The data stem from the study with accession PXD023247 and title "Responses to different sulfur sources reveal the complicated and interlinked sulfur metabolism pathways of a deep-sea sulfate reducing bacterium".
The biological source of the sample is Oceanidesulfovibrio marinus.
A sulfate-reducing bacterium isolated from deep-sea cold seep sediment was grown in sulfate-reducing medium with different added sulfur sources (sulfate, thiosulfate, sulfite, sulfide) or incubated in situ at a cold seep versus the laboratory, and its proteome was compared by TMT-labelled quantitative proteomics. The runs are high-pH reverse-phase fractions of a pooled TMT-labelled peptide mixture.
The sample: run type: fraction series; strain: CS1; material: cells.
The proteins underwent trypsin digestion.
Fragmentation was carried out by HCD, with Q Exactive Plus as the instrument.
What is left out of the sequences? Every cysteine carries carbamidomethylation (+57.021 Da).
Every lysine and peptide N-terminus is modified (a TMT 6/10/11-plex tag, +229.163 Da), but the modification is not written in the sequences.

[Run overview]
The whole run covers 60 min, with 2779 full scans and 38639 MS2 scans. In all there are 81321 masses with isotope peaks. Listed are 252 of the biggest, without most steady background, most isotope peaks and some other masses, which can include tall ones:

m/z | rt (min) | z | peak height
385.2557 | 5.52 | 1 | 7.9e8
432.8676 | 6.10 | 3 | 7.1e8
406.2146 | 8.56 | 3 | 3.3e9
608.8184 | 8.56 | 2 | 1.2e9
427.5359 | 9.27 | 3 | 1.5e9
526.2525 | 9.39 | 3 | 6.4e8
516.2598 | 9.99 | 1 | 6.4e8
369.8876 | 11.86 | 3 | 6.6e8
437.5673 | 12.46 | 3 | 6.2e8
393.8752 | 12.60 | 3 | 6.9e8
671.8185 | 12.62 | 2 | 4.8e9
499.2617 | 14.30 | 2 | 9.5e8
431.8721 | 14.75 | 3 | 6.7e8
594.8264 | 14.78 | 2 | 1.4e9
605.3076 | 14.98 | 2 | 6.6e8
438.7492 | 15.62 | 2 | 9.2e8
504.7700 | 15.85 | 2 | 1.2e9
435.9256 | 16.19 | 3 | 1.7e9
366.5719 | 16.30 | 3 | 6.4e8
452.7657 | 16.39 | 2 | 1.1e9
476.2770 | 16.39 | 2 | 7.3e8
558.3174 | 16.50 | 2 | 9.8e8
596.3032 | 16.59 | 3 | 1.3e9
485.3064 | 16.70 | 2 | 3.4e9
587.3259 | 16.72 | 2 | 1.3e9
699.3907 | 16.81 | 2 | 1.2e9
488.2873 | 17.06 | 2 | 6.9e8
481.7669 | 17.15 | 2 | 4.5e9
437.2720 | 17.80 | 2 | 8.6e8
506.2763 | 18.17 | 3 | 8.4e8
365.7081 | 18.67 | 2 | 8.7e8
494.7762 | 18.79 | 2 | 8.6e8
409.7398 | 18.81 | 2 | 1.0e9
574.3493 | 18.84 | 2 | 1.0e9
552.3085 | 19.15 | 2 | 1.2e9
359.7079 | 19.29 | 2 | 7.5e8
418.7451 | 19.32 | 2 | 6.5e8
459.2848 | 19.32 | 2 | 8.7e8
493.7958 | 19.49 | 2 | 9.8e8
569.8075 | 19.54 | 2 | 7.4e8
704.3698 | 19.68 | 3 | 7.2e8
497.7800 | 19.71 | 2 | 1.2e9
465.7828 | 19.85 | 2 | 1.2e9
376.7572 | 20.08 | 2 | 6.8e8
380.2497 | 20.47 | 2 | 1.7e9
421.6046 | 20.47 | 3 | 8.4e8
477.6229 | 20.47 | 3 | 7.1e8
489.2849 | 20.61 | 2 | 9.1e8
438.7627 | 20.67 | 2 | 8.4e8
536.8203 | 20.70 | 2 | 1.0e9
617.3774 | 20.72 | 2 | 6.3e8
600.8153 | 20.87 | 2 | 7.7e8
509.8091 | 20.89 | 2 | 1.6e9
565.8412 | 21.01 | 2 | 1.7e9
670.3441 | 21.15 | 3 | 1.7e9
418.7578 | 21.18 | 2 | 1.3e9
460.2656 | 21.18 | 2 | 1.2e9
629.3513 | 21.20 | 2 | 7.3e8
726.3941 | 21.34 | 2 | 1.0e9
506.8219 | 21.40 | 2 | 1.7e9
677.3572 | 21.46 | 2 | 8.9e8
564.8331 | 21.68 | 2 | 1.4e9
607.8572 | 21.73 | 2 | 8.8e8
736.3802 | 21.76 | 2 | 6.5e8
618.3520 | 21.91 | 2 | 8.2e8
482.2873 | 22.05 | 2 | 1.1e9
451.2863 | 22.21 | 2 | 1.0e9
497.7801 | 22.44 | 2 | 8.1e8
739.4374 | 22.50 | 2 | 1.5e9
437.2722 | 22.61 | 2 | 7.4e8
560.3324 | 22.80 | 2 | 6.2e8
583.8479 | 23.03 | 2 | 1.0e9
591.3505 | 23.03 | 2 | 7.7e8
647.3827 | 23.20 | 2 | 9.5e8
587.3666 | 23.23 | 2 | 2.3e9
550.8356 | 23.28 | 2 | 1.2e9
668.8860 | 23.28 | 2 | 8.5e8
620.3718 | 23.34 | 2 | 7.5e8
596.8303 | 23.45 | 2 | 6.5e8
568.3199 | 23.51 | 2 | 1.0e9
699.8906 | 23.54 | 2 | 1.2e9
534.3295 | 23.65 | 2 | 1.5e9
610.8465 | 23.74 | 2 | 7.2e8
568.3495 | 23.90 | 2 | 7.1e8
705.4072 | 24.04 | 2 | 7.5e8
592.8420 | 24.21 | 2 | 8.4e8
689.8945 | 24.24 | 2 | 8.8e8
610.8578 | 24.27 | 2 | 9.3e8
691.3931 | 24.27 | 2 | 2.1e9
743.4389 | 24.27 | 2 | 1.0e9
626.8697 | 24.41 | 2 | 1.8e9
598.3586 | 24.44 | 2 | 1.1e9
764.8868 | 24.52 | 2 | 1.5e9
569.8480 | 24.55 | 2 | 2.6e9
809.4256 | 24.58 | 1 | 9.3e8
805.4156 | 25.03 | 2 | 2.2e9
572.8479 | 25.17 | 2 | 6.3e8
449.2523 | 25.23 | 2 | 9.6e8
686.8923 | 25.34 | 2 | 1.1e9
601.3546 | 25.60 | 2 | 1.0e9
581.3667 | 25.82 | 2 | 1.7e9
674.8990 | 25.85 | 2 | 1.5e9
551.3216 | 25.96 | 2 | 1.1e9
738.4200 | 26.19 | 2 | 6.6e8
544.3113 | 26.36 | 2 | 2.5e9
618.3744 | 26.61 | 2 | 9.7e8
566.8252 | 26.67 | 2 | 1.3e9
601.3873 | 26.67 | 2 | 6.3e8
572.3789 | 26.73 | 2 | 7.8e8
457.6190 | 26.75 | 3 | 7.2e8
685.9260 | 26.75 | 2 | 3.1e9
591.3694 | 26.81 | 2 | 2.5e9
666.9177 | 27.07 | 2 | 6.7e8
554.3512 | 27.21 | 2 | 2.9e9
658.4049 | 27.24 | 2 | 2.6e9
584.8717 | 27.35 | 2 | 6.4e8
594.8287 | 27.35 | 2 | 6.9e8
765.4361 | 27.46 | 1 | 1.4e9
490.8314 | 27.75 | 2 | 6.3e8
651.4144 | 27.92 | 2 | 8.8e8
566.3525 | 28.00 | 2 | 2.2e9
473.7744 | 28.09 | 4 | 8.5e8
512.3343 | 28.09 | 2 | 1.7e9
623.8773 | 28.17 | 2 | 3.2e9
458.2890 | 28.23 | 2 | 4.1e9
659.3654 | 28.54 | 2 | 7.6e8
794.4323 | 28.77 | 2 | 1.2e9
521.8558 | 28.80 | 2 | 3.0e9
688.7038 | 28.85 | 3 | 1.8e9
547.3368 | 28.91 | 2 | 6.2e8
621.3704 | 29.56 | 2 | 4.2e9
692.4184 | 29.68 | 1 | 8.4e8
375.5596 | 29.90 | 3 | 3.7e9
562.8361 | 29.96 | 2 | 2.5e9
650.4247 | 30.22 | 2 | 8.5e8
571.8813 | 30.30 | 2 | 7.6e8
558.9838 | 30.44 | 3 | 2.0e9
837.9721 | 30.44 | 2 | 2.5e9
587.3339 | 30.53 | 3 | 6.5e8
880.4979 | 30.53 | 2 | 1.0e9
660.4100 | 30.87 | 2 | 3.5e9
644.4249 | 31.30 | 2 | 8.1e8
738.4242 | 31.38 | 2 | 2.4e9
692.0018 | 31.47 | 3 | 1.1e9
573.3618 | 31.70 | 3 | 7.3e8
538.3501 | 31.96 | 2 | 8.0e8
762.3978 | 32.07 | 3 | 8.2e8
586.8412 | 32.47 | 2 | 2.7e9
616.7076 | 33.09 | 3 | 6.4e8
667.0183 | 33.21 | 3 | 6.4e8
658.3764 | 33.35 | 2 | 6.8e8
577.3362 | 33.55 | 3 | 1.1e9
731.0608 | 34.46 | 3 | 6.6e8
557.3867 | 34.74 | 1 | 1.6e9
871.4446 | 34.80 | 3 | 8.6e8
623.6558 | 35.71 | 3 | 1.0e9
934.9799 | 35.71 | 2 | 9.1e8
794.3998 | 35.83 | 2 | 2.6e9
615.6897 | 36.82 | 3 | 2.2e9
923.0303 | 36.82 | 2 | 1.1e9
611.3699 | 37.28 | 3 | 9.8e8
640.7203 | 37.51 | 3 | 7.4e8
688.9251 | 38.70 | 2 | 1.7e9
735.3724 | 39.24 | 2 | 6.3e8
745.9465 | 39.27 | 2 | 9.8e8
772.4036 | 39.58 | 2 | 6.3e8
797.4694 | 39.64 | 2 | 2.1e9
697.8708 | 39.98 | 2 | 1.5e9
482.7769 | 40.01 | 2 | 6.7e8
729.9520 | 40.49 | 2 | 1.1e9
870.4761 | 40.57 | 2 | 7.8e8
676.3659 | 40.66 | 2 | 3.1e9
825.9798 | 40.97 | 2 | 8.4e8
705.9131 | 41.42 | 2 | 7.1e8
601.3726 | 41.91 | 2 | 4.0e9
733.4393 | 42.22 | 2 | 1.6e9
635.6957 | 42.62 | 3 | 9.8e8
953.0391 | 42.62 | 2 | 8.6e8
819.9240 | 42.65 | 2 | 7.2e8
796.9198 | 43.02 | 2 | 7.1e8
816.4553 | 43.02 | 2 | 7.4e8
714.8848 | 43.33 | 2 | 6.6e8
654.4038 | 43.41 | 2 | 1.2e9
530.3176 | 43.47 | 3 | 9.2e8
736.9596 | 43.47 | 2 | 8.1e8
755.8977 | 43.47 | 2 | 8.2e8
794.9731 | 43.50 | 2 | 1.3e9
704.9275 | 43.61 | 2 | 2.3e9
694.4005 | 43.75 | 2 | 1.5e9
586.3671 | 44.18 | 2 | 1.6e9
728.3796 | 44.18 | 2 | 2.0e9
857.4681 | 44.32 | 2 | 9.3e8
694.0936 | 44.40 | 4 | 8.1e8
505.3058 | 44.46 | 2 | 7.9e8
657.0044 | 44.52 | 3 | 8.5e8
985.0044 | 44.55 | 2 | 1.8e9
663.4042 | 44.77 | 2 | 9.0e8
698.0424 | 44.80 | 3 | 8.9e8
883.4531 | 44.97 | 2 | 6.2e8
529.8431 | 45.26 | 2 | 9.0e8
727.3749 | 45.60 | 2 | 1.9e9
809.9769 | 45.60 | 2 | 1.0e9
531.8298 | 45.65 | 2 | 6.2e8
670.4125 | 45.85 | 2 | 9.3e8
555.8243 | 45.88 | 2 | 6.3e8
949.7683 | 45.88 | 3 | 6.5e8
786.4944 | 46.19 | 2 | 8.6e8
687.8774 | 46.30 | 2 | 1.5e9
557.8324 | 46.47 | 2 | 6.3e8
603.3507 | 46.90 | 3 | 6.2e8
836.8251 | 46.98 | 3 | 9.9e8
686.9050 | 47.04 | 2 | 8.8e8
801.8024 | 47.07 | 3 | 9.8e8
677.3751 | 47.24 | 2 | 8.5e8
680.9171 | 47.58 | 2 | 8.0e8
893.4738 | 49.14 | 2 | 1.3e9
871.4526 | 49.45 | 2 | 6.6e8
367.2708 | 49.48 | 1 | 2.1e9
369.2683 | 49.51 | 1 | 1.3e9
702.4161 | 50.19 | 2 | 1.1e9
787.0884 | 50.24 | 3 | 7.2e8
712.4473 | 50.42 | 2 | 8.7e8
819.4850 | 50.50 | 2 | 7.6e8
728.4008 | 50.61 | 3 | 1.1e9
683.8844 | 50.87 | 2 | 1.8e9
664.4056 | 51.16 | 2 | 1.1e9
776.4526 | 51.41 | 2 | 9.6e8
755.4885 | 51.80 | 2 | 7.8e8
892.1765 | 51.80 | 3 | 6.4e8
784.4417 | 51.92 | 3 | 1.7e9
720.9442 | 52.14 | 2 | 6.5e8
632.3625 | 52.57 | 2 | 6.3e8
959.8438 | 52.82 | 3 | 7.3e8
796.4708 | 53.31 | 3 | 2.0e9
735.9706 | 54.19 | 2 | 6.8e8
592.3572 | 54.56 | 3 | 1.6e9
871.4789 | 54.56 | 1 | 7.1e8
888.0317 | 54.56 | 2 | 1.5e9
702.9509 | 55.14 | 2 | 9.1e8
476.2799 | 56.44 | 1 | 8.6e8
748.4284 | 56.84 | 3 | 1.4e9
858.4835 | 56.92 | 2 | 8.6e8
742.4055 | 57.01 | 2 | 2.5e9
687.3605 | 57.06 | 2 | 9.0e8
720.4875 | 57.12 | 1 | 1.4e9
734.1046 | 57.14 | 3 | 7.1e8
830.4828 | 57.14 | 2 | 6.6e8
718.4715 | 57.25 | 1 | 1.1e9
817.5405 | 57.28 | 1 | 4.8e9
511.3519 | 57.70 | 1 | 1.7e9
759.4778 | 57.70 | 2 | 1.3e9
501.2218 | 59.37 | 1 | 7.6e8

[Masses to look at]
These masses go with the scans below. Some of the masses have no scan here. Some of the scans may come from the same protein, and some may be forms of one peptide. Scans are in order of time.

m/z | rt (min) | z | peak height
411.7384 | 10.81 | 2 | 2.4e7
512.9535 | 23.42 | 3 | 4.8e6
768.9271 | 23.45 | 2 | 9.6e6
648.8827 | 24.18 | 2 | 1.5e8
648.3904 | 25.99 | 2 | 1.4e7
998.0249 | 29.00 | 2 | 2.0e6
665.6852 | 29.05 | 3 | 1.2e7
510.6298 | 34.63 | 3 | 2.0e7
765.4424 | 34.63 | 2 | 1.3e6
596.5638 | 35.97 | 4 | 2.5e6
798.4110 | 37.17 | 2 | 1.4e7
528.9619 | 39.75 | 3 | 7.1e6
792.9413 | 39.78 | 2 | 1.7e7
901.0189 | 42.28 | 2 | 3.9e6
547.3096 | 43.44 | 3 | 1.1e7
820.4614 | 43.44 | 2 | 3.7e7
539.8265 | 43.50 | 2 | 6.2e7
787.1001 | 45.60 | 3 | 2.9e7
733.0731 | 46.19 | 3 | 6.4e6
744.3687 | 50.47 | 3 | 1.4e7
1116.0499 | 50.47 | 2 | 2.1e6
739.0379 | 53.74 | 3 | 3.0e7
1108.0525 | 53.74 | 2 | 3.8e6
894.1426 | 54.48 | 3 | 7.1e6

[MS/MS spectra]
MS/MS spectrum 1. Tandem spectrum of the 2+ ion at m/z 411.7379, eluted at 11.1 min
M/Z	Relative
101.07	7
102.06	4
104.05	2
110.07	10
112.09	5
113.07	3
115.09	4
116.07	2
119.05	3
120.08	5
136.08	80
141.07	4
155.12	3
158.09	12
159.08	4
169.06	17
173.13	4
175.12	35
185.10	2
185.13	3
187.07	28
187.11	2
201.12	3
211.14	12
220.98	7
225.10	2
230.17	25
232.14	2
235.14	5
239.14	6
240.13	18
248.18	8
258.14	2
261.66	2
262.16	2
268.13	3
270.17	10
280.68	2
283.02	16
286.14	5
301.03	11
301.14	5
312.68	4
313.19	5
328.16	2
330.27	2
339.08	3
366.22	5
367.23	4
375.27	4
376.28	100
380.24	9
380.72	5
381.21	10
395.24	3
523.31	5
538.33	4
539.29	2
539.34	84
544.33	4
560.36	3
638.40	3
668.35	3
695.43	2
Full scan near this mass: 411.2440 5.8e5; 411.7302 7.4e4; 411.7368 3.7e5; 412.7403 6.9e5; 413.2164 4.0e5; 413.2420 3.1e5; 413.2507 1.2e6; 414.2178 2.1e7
Proposed peptide: no reliable match

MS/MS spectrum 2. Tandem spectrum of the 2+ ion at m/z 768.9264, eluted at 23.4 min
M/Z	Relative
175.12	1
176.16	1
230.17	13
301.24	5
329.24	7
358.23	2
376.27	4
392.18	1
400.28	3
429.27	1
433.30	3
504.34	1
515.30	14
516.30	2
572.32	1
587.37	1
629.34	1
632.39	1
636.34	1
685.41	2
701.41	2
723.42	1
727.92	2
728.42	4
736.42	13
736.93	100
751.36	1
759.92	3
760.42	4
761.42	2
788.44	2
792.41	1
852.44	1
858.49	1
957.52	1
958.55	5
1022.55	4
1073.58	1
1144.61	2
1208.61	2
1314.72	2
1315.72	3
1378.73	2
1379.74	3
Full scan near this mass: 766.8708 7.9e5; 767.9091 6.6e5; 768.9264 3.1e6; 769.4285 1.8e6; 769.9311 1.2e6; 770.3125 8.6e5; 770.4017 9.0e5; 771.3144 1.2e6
Proposed peptide: VADGLSNAM(+15.99)GK, probability 99%
Labelled peaks: 376.27 -> y1, 433.30 -> y2, 852.44 -> y6, 1022.55 -> y8, 1208.61 -> y10, 329.24 -> b1, 400.28 -> b2, 515.30 -> b3, 572.32 -> b4, 685.41 -> b5, 957.52 -> b8, 587.37 -> y4-64, 701.41 -> y5-64, 788.44 -> y6-64, 958.55 -> y8-64, 1073.58 -> y9-64, 1144.61 -> y10-64, 301.24 -> a1, 736.93 -> p-64^2+, 759.92 -> p-18^2+, 230.17 -> whole tag, 760.42 -> p-18^2+ isotope

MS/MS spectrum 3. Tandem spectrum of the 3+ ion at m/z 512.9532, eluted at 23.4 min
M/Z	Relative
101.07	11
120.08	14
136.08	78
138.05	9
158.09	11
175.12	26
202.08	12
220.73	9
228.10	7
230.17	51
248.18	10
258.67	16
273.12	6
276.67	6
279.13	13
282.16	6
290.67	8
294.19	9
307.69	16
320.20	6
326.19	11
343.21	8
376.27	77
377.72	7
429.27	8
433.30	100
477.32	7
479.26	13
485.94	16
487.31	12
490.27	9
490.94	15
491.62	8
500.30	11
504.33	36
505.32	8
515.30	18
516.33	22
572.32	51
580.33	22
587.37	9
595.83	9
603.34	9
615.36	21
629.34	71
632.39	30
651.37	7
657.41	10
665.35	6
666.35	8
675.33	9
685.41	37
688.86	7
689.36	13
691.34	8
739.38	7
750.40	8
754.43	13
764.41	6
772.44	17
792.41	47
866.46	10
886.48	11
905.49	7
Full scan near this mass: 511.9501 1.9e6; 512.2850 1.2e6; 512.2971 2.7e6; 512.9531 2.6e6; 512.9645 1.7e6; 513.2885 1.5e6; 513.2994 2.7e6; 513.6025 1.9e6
Same neutral mass as scan 2, at another charge and at about the same time. Shared peaks include that scan's b3, b4, b5, y1 and y2.
Proposed peptide: VADGLSNAM(+15.99)GK, probability 99%
Labelled peaks: 376.27 -> y1, 433.30 -> y2, 580.33 -> y3, 290.67 -> y3^2+, 651.37 -> y4, 326.19 -> y4^2+, 515.30 -> b3, 572.32 -> b4, 685.41 -> b5, 772.44 -> b6, 886.48 -> b7, 516.33 -> y3-64, 258.67 -> y3-64^2+, 282.16 -> y3-17^2+, 587.37 -> y4-64, 294.19 -> y4-64^2+, 754.43 -> b6-18, 487.31 -> a3, 657.41 -> a5, 491.62 -> p-64^3+, 273.12 -> int. SNA, 230.17 -> whole tag

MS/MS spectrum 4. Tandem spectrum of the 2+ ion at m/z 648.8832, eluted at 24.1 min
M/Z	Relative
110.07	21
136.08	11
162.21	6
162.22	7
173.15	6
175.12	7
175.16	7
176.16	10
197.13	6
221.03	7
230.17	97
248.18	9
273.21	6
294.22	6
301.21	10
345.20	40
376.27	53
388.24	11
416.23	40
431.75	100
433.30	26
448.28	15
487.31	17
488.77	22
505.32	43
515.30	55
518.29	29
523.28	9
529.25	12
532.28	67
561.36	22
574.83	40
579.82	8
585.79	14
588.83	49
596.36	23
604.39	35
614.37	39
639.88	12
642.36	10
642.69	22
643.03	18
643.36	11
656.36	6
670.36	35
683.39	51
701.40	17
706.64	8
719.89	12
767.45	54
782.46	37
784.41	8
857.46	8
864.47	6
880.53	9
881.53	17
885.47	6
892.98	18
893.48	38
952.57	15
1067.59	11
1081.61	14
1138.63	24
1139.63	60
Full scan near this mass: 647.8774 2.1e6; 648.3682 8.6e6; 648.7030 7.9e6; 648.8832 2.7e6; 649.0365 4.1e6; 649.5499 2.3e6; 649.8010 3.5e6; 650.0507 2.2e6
Proposed peptide: DAVVSYGK, probability 99%
Labelled peaks: 376.27 -> y1, 433.30 -> y2, 596.36 -> y3, 683.39 -> y4, 782.46 -> y5, 881.53 -> y6, 952.57 -> y7, 345.20 -> b1, 416.23 -> b2, 515.30 -> b3, 614.37 -> b4, 701.40 -> b5, 864.47 -> b6, 388.24 -> a2, 487.31 -> a3, 639.88 -> p-18^2+, 136.08 -> Y immonium, 230.17 -> whole tag
Likely interfering peptide: KCDNSIYVEK (3+, m/z 648.37): 505.32 -> y2, 604.39 -> y3, 767.45 -> y4, 880.53 -> y5, 1081.61 -> y7

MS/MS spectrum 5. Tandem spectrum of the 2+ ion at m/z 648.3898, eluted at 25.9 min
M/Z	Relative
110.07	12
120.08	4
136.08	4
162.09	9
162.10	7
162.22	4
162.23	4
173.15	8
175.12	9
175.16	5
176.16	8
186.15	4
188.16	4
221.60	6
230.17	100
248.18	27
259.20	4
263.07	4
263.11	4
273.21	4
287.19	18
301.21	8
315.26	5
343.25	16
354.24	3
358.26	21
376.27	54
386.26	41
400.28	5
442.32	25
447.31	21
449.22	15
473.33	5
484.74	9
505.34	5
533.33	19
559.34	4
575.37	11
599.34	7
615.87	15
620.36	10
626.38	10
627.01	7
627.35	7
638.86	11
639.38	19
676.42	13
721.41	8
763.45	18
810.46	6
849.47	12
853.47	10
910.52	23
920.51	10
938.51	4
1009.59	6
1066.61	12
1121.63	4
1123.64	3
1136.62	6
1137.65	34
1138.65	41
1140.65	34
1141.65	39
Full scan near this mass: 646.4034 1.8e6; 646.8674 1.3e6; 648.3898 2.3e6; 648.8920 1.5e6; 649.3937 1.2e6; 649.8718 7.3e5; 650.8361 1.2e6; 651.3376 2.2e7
Proposed peptide: GVFSTQAK, probability 99%
Labelled peaks: 376.27 -> y1, 447.31 -> y2, 575.37 -> y3, 676.42 -> y4, 763.45 -> y5, 910.52 -> y6, 1009.59 -> y7, 287.19 -> b1, 386.26 -> b2, 533.33 -> b3, 620.36 -> b4, 721.41 -> b5, 849.47 -> b6, 920.51 -> b7, 259.20 -> a1, 358.26 -> a2, 505.34 -> a3, 639.38 -> p-18^2+, 120.08 -> F immonium, 230.17 -> whole tag

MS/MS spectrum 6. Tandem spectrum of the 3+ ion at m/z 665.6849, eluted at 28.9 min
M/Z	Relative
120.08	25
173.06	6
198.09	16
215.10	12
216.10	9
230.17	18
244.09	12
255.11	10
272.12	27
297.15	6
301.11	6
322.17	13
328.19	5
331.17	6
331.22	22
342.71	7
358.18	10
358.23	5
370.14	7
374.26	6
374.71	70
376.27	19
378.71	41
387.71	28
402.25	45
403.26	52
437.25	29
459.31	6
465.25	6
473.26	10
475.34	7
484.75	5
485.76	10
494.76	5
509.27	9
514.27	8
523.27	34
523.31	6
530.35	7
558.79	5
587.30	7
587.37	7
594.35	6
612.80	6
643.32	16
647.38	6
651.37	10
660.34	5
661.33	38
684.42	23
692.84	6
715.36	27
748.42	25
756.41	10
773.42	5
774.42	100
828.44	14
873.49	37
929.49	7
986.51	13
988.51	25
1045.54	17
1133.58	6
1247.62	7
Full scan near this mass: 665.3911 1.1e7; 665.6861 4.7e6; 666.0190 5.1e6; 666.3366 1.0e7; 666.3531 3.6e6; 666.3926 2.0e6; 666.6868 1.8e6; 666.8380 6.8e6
Proposed peptide: QDNQITGFNPGAM(+15.99)K, probability 99%
Labelled peaks: 376.27 -> y1, 523.31 -> y2, 594.35 -> y3, 651.37 -> y4, 748.42 -> y5, 374.71 -> y5^2+, 358.23 -> b1, 473.26 -> b2, 587.30 -> b3, 715.36 -> b4, 828.44 -> b5, 929.49 -> b6, 986.51 -> b7, 1133.58 -> b8, 1247.62 -> b9, 459.31 -> y2-64, 530.35 -> y3-64, 587.37 -> y4-64, 684.42 -> y5-64, 342.71 -> y5-64^2+, 120.08 -> F immonium, 230.17 -> whole tag

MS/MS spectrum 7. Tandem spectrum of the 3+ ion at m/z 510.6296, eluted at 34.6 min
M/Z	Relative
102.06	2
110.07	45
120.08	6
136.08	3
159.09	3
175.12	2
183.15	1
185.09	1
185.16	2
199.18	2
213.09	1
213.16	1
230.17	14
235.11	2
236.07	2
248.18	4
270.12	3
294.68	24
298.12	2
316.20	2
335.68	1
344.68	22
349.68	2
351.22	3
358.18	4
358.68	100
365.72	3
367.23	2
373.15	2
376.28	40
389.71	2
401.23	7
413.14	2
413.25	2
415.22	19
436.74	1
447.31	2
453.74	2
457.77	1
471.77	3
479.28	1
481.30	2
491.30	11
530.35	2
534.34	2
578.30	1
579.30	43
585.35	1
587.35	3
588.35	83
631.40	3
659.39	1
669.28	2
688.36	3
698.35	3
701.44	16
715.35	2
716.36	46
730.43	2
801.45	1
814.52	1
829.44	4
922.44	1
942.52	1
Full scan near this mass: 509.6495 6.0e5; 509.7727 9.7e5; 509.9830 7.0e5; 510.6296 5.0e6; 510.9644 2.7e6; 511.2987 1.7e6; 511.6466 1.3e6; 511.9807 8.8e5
Proposed peptide: FSDHILPDK, probability 99%
Labelled peaks: 376.28 -> y1, 491.30 -> y2, 588.35 -> y3, 294.68 -> y3^2+, 701.44 -> y4, 351.22 -> y4^2+, 814.52 -> y5, 579.30 -> b3, 716.36 -> b4, 358.68 -> b4^2+, 829.44 -> b5, 415.22 -> b5^2+, 942.52 -> b6, 471.77 -> b6^2+, 698.35 -> b4-18, 349.68 -> b4-18^2+, 688.36 -> a4, 801.45 -> a5, 185.09 -> int. PD-28, 213.09 -> int. PD, 110.07 -> H immonium, 120.08 -> F immonium, 230.17 -> whole tag

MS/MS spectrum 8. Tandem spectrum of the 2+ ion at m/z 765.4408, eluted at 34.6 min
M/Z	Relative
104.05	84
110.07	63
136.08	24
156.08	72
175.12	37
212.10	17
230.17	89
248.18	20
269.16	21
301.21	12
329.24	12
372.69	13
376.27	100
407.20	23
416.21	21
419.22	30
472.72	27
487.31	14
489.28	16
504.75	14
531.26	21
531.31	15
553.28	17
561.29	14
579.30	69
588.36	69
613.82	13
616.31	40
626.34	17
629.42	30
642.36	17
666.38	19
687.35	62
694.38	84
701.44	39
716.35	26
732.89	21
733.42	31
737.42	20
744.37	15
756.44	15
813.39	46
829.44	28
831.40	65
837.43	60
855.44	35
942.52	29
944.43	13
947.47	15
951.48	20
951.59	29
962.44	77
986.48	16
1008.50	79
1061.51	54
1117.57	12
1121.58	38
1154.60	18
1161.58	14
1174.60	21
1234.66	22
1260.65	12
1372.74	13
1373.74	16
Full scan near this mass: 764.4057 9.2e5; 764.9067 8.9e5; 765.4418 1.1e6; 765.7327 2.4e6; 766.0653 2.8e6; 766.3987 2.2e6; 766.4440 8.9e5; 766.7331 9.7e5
Same neutral mass as scan 7, at another charge and at about the same time. The peaks in common include that scan's b3, b4, b5, b6, y1, y3 and y4.
Proposed peptide: FSDHILPDK, probability 98%
Labelled peaks: 376.27 -> y1, 588.36 -> y3, 701.44 -> y4, 951.59 -> y6, 579.30 -> b3, 716.35 -> b4, 829.44 -> b5, 942.52 -> b6, 1154.60 -> b8, 756.44 -> p-18^2+, 110.07 -> H immonium, 230.17 -> whole tag

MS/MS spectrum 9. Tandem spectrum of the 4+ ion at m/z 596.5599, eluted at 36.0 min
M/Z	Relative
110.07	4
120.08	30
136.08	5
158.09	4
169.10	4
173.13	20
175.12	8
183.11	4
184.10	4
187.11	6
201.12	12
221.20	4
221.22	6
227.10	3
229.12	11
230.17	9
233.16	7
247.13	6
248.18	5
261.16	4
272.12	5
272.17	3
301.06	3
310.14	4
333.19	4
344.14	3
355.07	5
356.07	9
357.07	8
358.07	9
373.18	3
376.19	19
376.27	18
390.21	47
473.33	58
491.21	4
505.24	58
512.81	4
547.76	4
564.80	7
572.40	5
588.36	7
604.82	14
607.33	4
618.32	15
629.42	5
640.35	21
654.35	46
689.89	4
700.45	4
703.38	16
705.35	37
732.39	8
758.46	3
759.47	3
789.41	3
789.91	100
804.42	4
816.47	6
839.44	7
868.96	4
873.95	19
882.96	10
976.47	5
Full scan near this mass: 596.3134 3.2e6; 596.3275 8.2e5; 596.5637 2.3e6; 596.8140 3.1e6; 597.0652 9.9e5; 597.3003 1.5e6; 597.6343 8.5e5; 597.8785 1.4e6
Proposed peptide: unassigned

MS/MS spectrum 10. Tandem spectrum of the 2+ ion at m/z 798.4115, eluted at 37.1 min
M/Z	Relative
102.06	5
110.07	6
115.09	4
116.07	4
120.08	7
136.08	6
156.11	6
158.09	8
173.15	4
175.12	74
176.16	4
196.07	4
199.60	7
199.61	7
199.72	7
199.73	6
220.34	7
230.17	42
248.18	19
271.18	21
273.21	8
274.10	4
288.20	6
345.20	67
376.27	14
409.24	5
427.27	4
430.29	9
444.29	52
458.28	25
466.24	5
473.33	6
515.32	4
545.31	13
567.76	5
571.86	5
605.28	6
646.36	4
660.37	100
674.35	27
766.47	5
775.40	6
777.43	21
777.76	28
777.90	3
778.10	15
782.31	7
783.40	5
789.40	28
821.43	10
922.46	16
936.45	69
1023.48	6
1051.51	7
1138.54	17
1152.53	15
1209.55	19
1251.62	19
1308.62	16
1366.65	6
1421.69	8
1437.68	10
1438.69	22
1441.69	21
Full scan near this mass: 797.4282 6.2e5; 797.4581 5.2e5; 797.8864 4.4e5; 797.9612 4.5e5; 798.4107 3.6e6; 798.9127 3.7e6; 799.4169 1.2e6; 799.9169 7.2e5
Proposed peptide: DLSEFDSEGVIR, probability 99%
Labelled peaks: 175.12 -> y1, 288.20 -> y2, 444.29 -> y4, 660.37 -> y6, 775.40 -> y7, 922.46 -> y8, 1051.51 -> y9, 1138.54 -> y10, 1251.62 -> y11, 345.20 -> b1, 458.28 -> b2, 545.31 -> b3, 674.35 -> b4, 821.43 -> b5, 936.45 -> b6, 1023.48 -> b7, 1152.53 -> b8, 1209.55 -> b9, 1308.62 -> b10, 1421.69 -> b11, 158.09 -> y1-17, 271.18 -> y2-17, 427.27 -> y4-17, 430.29 -> a2, 646.36 -> a4, 789.40 -> p-18^2+, 274.10 -> int. SEG, 102.06 -> E immonium, 120.08 -> F immonium, 230.17 -> whole tag

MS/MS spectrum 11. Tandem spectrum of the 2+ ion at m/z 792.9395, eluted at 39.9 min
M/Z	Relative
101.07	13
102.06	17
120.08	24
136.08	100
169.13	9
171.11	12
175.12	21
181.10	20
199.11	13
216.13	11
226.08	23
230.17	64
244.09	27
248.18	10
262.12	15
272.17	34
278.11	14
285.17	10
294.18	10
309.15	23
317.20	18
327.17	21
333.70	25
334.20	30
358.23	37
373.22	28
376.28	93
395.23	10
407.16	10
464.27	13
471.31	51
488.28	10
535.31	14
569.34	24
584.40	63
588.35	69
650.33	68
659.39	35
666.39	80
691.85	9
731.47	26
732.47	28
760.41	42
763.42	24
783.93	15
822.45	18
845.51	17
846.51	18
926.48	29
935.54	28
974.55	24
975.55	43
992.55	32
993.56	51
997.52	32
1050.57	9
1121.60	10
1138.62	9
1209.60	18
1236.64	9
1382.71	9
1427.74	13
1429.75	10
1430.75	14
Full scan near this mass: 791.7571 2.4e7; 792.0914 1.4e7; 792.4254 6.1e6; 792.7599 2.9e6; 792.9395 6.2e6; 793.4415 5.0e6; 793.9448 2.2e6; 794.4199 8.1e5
Proposed peptide: SFADLYAPDK, probability 99%
Labelled peaks: 376.28 -> y1, 588.35 -> y3, 659.39 -> y4, 822.45 -> y5, 935.54 -> y6, 1050.57 -> y7, 1121.60 -> y8, 317.20 -> b1, 464.27 -> b2, 535.31 -> b3, 650.33 -> b4, 763.42 -> b5, 926.48 -> b6, 997.52 -> b7, 1209.60 -> b9, 783.93 -> p-18^2+, 120.08 -> F immonium, 136.08 -> Y immonium, 230.17 -> whole tag
Likely interfering peptide: QIIFNEYNEPTQPPVTPR (3+, m/z 791.42): 175.12 -> y1, 272.17 -> y2, 373.22 -> y3, 471.31 -> b2, 569.34 -> y5, 584.40 -> b3, 666.39 -> y6, 731.47 -> b4, 845.51 -> b5, 974.55 -> b6, 992.55 -> y9

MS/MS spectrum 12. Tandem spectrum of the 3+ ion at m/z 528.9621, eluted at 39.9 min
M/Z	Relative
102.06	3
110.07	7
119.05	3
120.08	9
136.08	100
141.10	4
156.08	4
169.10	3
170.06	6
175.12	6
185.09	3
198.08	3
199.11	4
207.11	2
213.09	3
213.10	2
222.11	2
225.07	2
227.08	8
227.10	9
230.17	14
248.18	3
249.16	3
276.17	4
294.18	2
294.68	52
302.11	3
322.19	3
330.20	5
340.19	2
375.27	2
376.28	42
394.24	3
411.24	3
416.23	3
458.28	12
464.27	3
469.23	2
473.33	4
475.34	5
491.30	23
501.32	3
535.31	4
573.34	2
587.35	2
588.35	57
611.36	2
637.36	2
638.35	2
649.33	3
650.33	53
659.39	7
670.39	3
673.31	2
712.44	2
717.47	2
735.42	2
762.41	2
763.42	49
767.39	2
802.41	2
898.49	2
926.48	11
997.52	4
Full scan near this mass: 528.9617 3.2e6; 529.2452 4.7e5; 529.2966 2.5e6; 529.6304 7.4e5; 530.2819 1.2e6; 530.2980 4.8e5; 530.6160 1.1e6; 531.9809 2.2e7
Same neutral mass as scan 11, in a different charge state and at about the same time. Shared peaks include that scan's b3, b4, b5, b6, b7, y1, y3 and y4.
Proposed peptide: SFADLYAPDK, probability 99%
Labelled peaks: 376.28 -> y1, 491.30 -> y2, 588.35 -> y3, 294.68 -> y3^2+, 659.39 -> y4, 330.20 -> y4^2+, 464.27 -> b2, 535.31 -> b3, 650.33 -> b4, 763.42 -> b5, 926.48 -> b6, 997.52 -> b7, 735.42 -> a5, 898.49 -> a6, 141.10 -> int. AP-28, 169.10 -> int. AP, 185.09 -> int. PD-28, 213.09 -> int. PD, 120.08 -> F immonium, 136.08 -> Y immonium, 230.17 -> whole tag

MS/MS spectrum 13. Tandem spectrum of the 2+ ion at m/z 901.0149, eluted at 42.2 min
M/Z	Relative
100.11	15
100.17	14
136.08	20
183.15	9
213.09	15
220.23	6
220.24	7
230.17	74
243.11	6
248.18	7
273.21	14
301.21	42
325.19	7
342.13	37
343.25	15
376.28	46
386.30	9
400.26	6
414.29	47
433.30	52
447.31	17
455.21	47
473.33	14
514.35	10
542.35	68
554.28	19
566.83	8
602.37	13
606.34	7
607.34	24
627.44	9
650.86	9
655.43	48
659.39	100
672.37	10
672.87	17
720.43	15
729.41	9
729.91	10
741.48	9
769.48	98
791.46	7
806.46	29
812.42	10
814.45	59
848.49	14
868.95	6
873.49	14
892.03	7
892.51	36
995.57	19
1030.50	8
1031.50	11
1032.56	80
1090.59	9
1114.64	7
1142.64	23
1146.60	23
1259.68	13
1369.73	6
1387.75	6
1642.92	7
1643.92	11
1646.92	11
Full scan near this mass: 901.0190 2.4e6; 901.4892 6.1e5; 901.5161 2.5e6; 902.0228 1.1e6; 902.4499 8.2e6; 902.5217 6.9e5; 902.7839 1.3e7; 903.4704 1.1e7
Proposed peptide: ALQLNPEFPEGK, probability 99%
Labelled peaks: 376.28 -> y1, 433.30 -> y2, 659.39 -> y4, 806.46 -> y5, 1032.56 -> y7, 1146.60 -> y8, 1259.68 -> y9, 1387.75 -> y10, 301.21 -> b1, 414.29 -> b2, 542.35 -> b3, 655.43 -> b4, 769.48 -> b5, 995.57 -> b7, 1142.64 -> b8, 1369.73 -> y10-18, 273.21 -> a1, 386.30 -> a2, 514.35 -> a3, 627.44 -> a4, 741.48 -> a5, 1114.64 -> a8, 892.51 -> p-17^2+, 325.19 -> int. LNP, 230.17 -> whole tag

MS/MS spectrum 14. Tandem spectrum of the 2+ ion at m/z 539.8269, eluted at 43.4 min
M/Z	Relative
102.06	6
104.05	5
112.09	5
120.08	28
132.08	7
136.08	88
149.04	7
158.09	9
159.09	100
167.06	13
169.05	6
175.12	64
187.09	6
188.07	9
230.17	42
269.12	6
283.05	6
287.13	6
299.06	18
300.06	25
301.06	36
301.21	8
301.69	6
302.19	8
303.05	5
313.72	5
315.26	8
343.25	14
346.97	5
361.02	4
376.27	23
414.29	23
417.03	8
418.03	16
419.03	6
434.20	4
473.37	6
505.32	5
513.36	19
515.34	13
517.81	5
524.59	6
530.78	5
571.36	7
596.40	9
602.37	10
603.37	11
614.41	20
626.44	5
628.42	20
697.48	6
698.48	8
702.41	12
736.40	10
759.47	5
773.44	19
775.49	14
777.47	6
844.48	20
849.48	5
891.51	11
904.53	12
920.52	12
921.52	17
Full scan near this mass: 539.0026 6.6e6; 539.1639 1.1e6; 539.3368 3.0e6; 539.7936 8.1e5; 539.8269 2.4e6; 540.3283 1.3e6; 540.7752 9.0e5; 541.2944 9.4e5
Proposed peptide: LATLFER, probability 85% / other, probability 15%
Labelled peaks: 175.12 -> y1, 736.40 -> y6, 343.25 -> b1, 414.29 -> b2, 515.34 -> b3, 628.42 -> b4, 775.49 -> b5, 904.53 -> b6, 158.09 -> y1-17, 287.13 -> y2-17, 434.20 -> y3-17, 315.26 -> a1, 102.06 -> E immonium, 112.09 -> R-17 immonium, 120.08 -> F immonium, 230.17 -> whole tag

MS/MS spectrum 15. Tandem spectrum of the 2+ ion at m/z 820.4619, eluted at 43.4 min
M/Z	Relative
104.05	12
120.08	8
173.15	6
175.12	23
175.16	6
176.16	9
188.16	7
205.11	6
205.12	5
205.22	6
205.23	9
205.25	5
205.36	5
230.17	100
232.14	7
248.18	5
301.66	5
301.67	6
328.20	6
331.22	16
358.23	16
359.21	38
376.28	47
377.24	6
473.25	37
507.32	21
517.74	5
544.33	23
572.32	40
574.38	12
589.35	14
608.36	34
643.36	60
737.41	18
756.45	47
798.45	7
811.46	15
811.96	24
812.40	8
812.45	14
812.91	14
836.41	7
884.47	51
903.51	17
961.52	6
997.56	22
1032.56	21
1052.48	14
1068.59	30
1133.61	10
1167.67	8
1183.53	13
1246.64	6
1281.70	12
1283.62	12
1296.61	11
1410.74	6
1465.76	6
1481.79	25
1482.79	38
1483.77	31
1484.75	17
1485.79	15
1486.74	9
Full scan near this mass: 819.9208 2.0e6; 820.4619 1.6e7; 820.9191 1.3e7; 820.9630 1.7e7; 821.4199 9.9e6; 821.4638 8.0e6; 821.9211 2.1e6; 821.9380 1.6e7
Proposed peptide: ENVAIFETMK, probability 99%
Labelled peaks: 376.28 -> y1, 507.32 -> y2, 608.36 -> y3, 737.41 -> y4, 884.47 -> y5, 997.56 -> y6, 1068.59 -> y7, 1167.67 -> y8, 1281.70 -> y9, 359.21 -> b1, 473.25 -> b2, 572.32 -> b3, 643.36 -> b4, 756.45 -> b5, 903.51 -> b6, 1032.56 -> b7, 1133.61 -> b8, 1246.64 -> b9-18, 331.22 -> a1, 544.33 -> a3, 811.46 -> p-18^2+, 104.05 -> M immonium, 120.08 -> F immonium, 230.17 -> whole tag, 811.96 -> p-18^2+ isotope

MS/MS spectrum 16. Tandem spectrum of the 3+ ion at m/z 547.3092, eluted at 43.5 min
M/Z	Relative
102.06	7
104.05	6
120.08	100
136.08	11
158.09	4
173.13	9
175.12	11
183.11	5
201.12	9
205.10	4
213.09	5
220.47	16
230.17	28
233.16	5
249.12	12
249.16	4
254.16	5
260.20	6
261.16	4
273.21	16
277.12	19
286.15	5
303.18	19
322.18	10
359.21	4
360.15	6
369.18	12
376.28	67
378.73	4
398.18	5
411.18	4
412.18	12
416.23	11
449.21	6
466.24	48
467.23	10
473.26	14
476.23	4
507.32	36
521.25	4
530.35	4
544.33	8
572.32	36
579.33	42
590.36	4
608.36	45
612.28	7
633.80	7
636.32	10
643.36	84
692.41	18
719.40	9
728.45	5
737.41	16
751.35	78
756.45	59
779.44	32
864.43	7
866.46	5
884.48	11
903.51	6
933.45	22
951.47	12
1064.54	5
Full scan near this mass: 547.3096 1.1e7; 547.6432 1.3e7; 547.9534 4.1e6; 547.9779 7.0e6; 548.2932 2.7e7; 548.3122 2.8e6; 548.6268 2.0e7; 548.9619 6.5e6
The same neutral mass as scan 15, at another charge and at about the same time. The peaks in common include that scan's b4, b5, b6, y1, y2, y3, y4 and y5.
Proposed peptide: ENVAIFETMK, probability 99%
Labelled peaks: 376.28 -> y1, 507.32 -> y2, 254.16 -> y2^2+, 608.36 -> y3, 737.41 -> y4, 884.48 -> y5, 359.21 -> b1, 473.26 -> b2, 572.32 -> b3, 643.36 -> b4, 756.45 -> b5, 903.51 -> b6, 590.36 -> y3-18, 719.40 -> y4-18, 866.46 -> y5-18, 544.33 -> a3, 728.45 -> a5, 233.16 -> int. IF-28, 249.12 -> int. FE-28, 261.16 -> int. IF, 277.12 -> int. FE, 102.06 -> E immonium, 104.05 -> M immonium, 120.08 -> F immonium, 230.17 -> whole tag
Likely interfering peptide: ADYGDISLLYGAR (3+, m/z 548.29): 175.12 -> y1, 303.18 -> y3, 416.23 -> b2, 466.24 -> y4, 579.33 -> y5, 636.32 -> b4, 692.41 -> y6, 751.35 -> b5, 779.44 -> y7, 864.43 -> b6, 951.47 -> b7, 1064.54 -> b8

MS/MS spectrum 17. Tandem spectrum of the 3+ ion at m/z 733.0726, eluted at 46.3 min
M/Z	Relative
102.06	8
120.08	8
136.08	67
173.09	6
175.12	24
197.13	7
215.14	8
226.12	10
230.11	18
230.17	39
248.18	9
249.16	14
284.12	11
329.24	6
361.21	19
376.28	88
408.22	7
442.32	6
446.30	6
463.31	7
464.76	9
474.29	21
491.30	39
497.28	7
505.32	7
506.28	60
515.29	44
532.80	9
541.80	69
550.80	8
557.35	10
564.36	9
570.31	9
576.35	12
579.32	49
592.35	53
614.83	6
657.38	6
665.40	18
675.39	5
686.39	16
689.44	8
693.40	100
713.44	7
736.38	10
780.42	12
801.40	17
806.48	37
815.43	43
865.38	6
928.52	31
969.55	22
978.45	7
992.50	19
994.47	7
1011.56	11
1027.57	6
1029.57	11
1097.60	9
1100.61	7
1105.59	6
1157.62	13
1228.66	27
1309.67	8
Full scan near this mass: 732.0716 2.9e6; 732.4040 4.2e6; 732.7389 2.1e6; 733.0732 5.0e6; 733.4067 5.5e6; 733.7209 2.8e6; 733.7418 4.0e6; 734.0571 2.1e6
Proposed peptide: VIDEELTAGAYITTDK, probability 99%
Labelled peaks: 376.28 -> y1, 491.30 -> y2, 592.35 -> y3, 693.40 -> y4, 806.48 -> y5, 969.55 -> y6, 1097.60 -> y8, 329.24 -> b1, 442.32 -> b2, 557.35 -> b3, 686.39 -> b4, 815.43 -> b5, 928.52 -> b6, 1029.57 -> b7, 1100.61 -> b8, 1157.62 -> b9, 1228.66 -> b10, 675.39 -> y4-18, 1011.56 -> b7-18, 173.09 -> int. TA, 197.13 -> int. LT-18, 215.14 -> int. LT, 230.11 -> int. TAG, 102.06 -> E immonium, 136.08 -> Y immonium, 230.17 -> whole tag

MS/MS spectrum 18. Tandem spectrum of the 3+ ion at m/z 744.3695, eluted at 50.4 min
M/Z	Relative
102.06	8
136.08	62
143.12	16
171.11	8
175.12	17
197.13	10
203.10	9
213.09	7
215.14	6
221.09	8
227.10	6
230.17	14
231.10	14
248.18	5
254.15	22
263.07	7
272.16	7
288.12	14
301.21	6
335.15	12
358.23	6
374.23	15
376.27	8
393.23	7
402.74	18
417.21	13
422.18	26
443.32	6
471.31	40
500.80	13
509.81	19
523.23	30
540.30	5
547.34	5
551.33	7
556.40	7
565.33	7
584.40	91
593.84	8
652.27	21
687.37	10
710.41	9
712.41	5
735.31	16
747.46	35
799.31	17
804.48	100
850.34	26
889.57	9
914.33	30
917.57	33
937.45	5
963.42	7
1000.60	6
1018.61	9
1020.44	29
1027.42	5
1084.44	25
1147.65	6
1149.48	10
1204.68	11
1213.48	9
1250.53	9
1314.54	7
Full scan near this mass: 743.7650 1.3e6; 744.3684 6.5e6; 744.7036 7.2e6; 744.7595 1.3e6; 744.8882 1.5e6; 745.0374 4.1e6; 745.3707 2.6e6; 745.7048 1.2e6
Proposed peptide: AGLIYGLTEGLDM(+15.99)ETSCR, probability 99%
Labelled peaks: 175.12 -> y1, 335.15 -> y2, 422.18 -> y3, 523.23 -> y4, 652.27 -> y5, 799.31 -> y6, 914.33 -> y7, 1027.42 -> y8, 1084.44 -> y9, 1213.48 -> y10, 1314.54 -> y11, 937.45 -> y16^2+, 301.21 -> b1, 358.23 -> b2, 471.31 -> b3, 584.40 -> b4, 747.46 -> b5, 804.48 -> b6, 917.57 -> b7, 1018.61 -> b8, 1147.65 -> b9, 1204.68 -> b10, 735.31 -> y6-64, 850.34 -> y7-64, 963.42 -> y8-64, 1020.44 -> y9-64, 1149.48 -> y10-64, 1250.53 -> y11-64, 1000.60 -> b8-18, 443.32 -> a3, 556.40 -> a4, 889.57 -> a7, 143.12 -> int. GL-28, 171.11 -> int. GL, 197.13 -> int. LT-18, 203.10 -> int. TE-28, 213.09 -> int. TE-18, 215.14 -> int. LT, 221.09 -> int. YG, 231.10 -> int. TE, 254.15 -> int. GLT-18, 263.07 -> int. DM(+15.99), 272.16 -> int. GLT, 288.12 -> int. TEG, 102.06 -> E immonium, 136.08 -> Y immonium, 230.17 -> whole tag

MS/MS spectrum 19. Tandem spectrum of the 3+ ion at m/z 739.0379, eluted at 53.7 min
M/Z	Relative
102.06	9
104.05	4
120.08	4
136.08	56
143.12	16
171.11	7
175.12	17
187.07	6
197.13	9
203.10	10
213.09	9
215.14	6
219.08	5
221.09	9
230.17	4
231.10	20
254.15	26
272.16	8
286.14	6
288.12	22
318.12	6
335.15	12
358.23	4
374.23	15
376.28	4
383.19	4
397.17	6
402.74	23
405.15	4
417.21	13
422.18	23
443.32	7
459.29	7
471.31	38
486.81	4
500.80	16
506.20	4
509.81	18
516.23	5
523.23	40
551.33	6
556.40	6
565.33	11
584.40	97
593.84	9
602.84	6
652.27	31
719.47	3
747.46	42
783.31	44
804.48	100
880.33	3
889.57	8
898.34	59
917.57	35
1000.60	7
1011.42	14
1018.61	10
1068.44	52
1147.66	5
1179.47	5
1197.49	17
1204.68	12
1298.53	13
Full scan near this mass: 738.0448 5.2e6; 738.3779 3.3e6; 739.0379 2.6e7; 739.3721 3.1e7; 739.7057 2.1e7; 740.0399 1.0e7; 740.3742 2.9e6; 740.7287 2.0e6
Compared with scan 18, the neutral mass is about 15.99 Da lighter. The peaks in common include that scan's b8, b9, b10, y1, y2, y3, y4 and y5. Moved by the same mass: that scan's y6 to 783.31, y7 to 898.34, y8 to 1011.42, y9 to 1068.44, y10 to 1197.49.
Proposed peptide: AGLIYGLTEGLDMETSCR, probability 99%
Labelled peaks: 175.12 -> y1, 335.15 -> y2, 422.18 -> y3, 523.23 -> y4, 652.27 -> y5, 783.31 -> y6, 898.34 -> y7, 1011.42 -> y8, 1068.44 -> y9, 1197.49 -> y10, 1298.53 -> y11, 358.23 -> b2, 471.31 -> b3, 584.40 -> b4, 747.46 -> b5, 804.48 -> b6, 917.57 -> b7, 1018.61 -> b8, 1147.66 -> b9, 1204.68 -> b10, 318.12 -> y2-17, 405.15 -> y3-17, 506.20 -> y4-17, 880.33 -> y7-18, 1179.47 -> y10-18, 1000.60 -> b8-18, 443.32 -> a3, 556.40 -> a4, 719.47 -> a5, 889.57 -> a7, 143.12 -> int. GL-28, 171.11 -> int. GL, 187.07 -> int. EG, 197.13 -> int. LT-18, 203.10 -> int. TE-28, 213.09 -> int. TE-18, 215.14 -> int. LT, 221.09 -> int. YG, 231.10 -> int. TE, 254.15 -> int. GLT-18, 272.16 -> int. GLT, 286.14 -> int. GLD, 288.12 -> int. TEG, 102.06 -> E immonium, 104.05 -> M immonium, 136.08 -> Y immonium, 230.17 -> whole tag

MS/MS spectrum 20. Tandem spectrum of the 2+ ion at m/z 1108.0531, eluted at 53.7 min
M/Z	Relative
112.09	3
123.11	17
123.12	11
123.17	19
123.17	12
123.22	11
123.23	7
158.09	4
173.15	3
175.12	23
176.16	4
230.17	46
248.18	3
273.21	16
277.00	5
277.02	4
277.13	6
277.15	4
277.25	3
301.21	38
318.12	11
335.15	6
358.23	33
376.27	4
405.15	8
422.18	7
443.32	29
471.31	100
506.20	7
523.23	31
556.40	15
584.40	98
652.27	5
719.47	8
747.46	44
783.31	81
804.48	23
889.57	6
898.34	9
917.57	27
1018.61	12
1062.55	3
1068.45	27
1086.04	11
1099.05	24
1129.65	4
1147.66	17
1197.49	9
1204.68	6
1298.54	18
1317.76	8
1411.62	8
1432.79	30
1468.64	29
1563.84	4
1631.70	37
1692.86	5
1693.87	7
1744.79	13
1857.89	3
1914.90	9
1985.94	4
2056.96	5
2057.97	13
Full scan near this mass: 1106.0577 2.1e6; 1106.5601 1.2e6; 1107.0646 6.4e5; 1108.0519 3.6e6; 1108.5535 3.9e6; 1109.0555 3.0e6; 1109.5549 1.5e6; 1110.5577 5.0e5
Same neutral mass as scan 19, in a different charge state and at about the same time. The peaks in common include scan 19's y3, y4, y5, y6, y7, y9, y10 and y11.
Proposed peptide: AGLIYGLTEGLDMETSCR, probability 99%
Labelled peaks: 175.12 -> y1, 335.15 -> y2, 422.18 -> y3, 523.23 -> y4, 652.27 -> y5, 783.31 -> y6, 898.34 -> y7, 1068.45 -> y9, 1197.49 -> y10, 1298.54 -> y11, 1411.62 -> y12, 1468.64 -> y13, 1631.70 -> y14, 1744.79 -> y15, 1857.89 -> y16, 1914.90 -> y17, 301.21 -> b1, 358.23 -> b2, 471.31 -> b3, 584.40 -> b4, 747.46 -> b5, 804.48 -> b6, 917.57 -> b7, 1018.61 -> b8, 1147.66 -> b9, 1204.68 -> b10, 1317.76 -> b11, 1432.79 -> b12, 1563.84 -> b13, 1692.86 -> b14, 158.09 -> y1-17, 318.12 -> y2-17, 405.15 -> y3-17, 506.20 -> y4-17, 1129.65 -> b9-18, 273.21 -> a1, 443.32 -> a3, 556.40 -> a4, 719.47 -> a5, 889.57 -> a7, 1099.05 -> p-18^2+, 112.09 -> R-17 immonium, 230.17 -> whole tag, 1693.87 -> b14 isotope

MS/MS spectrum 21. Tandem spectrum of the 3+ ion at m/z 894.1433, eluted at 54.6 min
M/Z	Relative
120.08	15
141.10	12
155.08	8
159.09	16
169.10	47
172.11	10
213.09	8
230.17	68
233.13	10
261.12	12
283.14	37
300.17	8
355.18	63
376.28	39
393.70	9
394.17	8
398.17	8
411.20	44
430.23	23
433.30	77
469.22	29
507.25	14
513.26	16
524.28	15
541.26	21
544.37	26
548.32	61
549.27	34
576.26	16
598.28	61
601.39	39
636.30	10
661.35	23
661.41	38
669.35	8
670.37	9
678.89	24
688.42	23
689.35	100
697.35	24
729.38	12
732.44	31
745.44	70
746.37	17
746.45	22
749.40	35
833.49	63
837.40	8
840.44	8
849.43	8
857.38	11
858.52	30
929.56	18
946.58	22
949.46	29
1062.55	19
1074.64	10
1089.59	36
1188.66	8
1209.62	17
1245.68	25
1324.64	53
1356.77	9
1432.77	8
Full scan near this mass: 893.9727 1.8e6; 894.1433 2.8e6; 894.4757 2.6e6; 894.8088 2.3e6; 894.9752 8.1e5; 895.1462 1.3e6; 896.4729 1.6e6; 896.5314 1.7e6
Proposed peptide: ECGIPYIFDPGQQITAIDGK, probability 99%
Labelled peaks: 376.28 -> y1, 433.30 -> y2, 548.32 -> y3, 661.41 -> y4, 732.44 -> y5, 833.49 -> y6, 946.58 -> y7, 1074.64 -> y8, 1356.77 -> y11, 678.89 -> y11^2+, 576.26 -> b3, 689.35 -> b4, 949.46 -> b6, 1062.55 -> b7, 1209.62 -> b8, 1324.64 -> b9, 670.37 -> y11-17^2+, 661.35 -> a4, 283.14 -> int. PGQ, 398.17 -> int. DPGQ, 411.20 -> int. PGQQ, 524.28 -> int. PGQQI, 636.30 -> int. PYIFD, 120.08 -> F immonium, 230.17 -> whole tag

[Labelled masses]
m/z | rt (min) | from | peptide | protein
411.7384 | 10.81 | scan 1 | unknown | -
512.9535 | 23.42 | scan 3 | VADGLSNAM(+15.99)GK | Transcriptional regulator (A0A6P1ZN94)
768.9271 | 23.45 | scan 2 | VADGLSNAM(+15.99)GK | Transcriptional regulator (A0A6P1ZN94)
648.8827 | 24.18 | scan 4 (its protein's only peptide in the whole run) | DAVVSYGK | GNAT family acetyltransferase (A0A6M4X4V8) (rests on one peptide)
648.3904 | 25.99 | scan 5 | GVFSTQAK | Tfp pilus assembly protein PilF (A0A6P1ZPP2)
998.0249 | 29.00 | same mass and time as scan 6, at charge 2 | QDNQITGFNPGAM(+15.99)K | Carbohydrate kinase family protein (A0A6P1ZHZ5)
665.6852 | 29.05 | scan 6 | QDNQITGFNPGAM(+15.99)K | Carbohydrate kinase family protein (A0A6P1ZHZ5)
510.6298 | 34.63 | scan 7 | FSDHILPDK | Carbohydrate kinase family protein (A0A6P1ZHZ5)
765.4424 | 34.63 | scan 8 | FSDHILPDK | Carbohydrate kinase family protein (A0A6P1ZHZ5)
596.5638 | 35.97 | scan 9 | unknown | -
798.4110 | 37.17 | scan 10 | DLSEFDSEGVIR | Tfp pilus assembly protein PilF (A0A6P1ZPP2)
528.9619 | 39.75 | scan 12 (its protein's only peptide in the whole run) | SFADLYAPDK | Uncharacterized protein (A0ABX6NDX4) (rests on one peptide)
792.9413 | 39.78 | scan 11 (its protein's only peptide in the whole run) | SFADLYAPDK | Uncharacterized protein (A0ABX6NDX4) (rests on one peptide)
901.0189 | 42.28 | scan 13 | ALQLNPEFPEGK | Tfp pilus assembly protein PilF (A0A6P1ZPP2)
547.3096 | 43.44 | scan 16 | ENVAIFETMK | Transcriptional regulator (A0A6P1ZN94)
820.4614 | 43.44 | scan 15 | ENVAIFETMK | Transcriptional regulator (A0A6P1ZN94)
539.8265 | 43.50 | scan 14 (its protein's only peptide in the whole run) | LATLFER | trkA (rests on one peptide)
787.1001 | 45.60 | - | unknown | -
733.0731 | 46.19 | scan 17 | VIDEELTAGAYITTDK | Carbohydrate kinase family protein (A0A6P1ZHZ5)
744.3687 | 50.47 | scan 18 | AGLIYGLTEGLDM(+15.99)ETSCR | Carbohydrate kinase family protein (A0A6P1ZHZ5)
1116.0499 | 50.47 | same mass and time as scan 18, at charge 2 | AGLIYGLTEGLDM(+15.99)ETSCR | Carbohydrate kinase family protein (A0A6P1ZHZ5)
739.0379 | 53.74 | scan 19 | AGLIYGLTEGLDMETSCR | Carbohydrate kinase family protein (A0A6P1ZHZ5)
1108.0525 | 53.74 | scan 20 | AGLIYGLTEGLDMETSCR | Carbohydrate kinase family protein (A0A6P1ZHZ5)
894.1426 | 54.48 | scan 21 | ECGIPYIFDPGQQITAIDGK | Carbohydrate kinase family protein (A0A6P1ZHZ5)

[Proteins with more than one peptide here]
- Scans 2, 3, 15 and 16: 2 peptides of Transcriptional regulator (DQK91_02595, A0A6P1ZN94). These scans cover residues 4-13 and 15-25 of its 215 residues.
- Scans 5, 10 and 13: 3 peptides of Tfp pilus assembly protein PilF (DQK91_00695, A0A6P1ZPP2). These scans cover residues 4-23 and 228-239 of its 262 residues.
- Scans 6, 7, 8, 17, 18, 19, 20 and 21: 5 peptides of Carbohydrate kinase family protein (DQK91_09390, A0A6P1ZHZ5). These scans cover residues 21-29, 93-122, 158-177 and 257-274 of its 311 residues.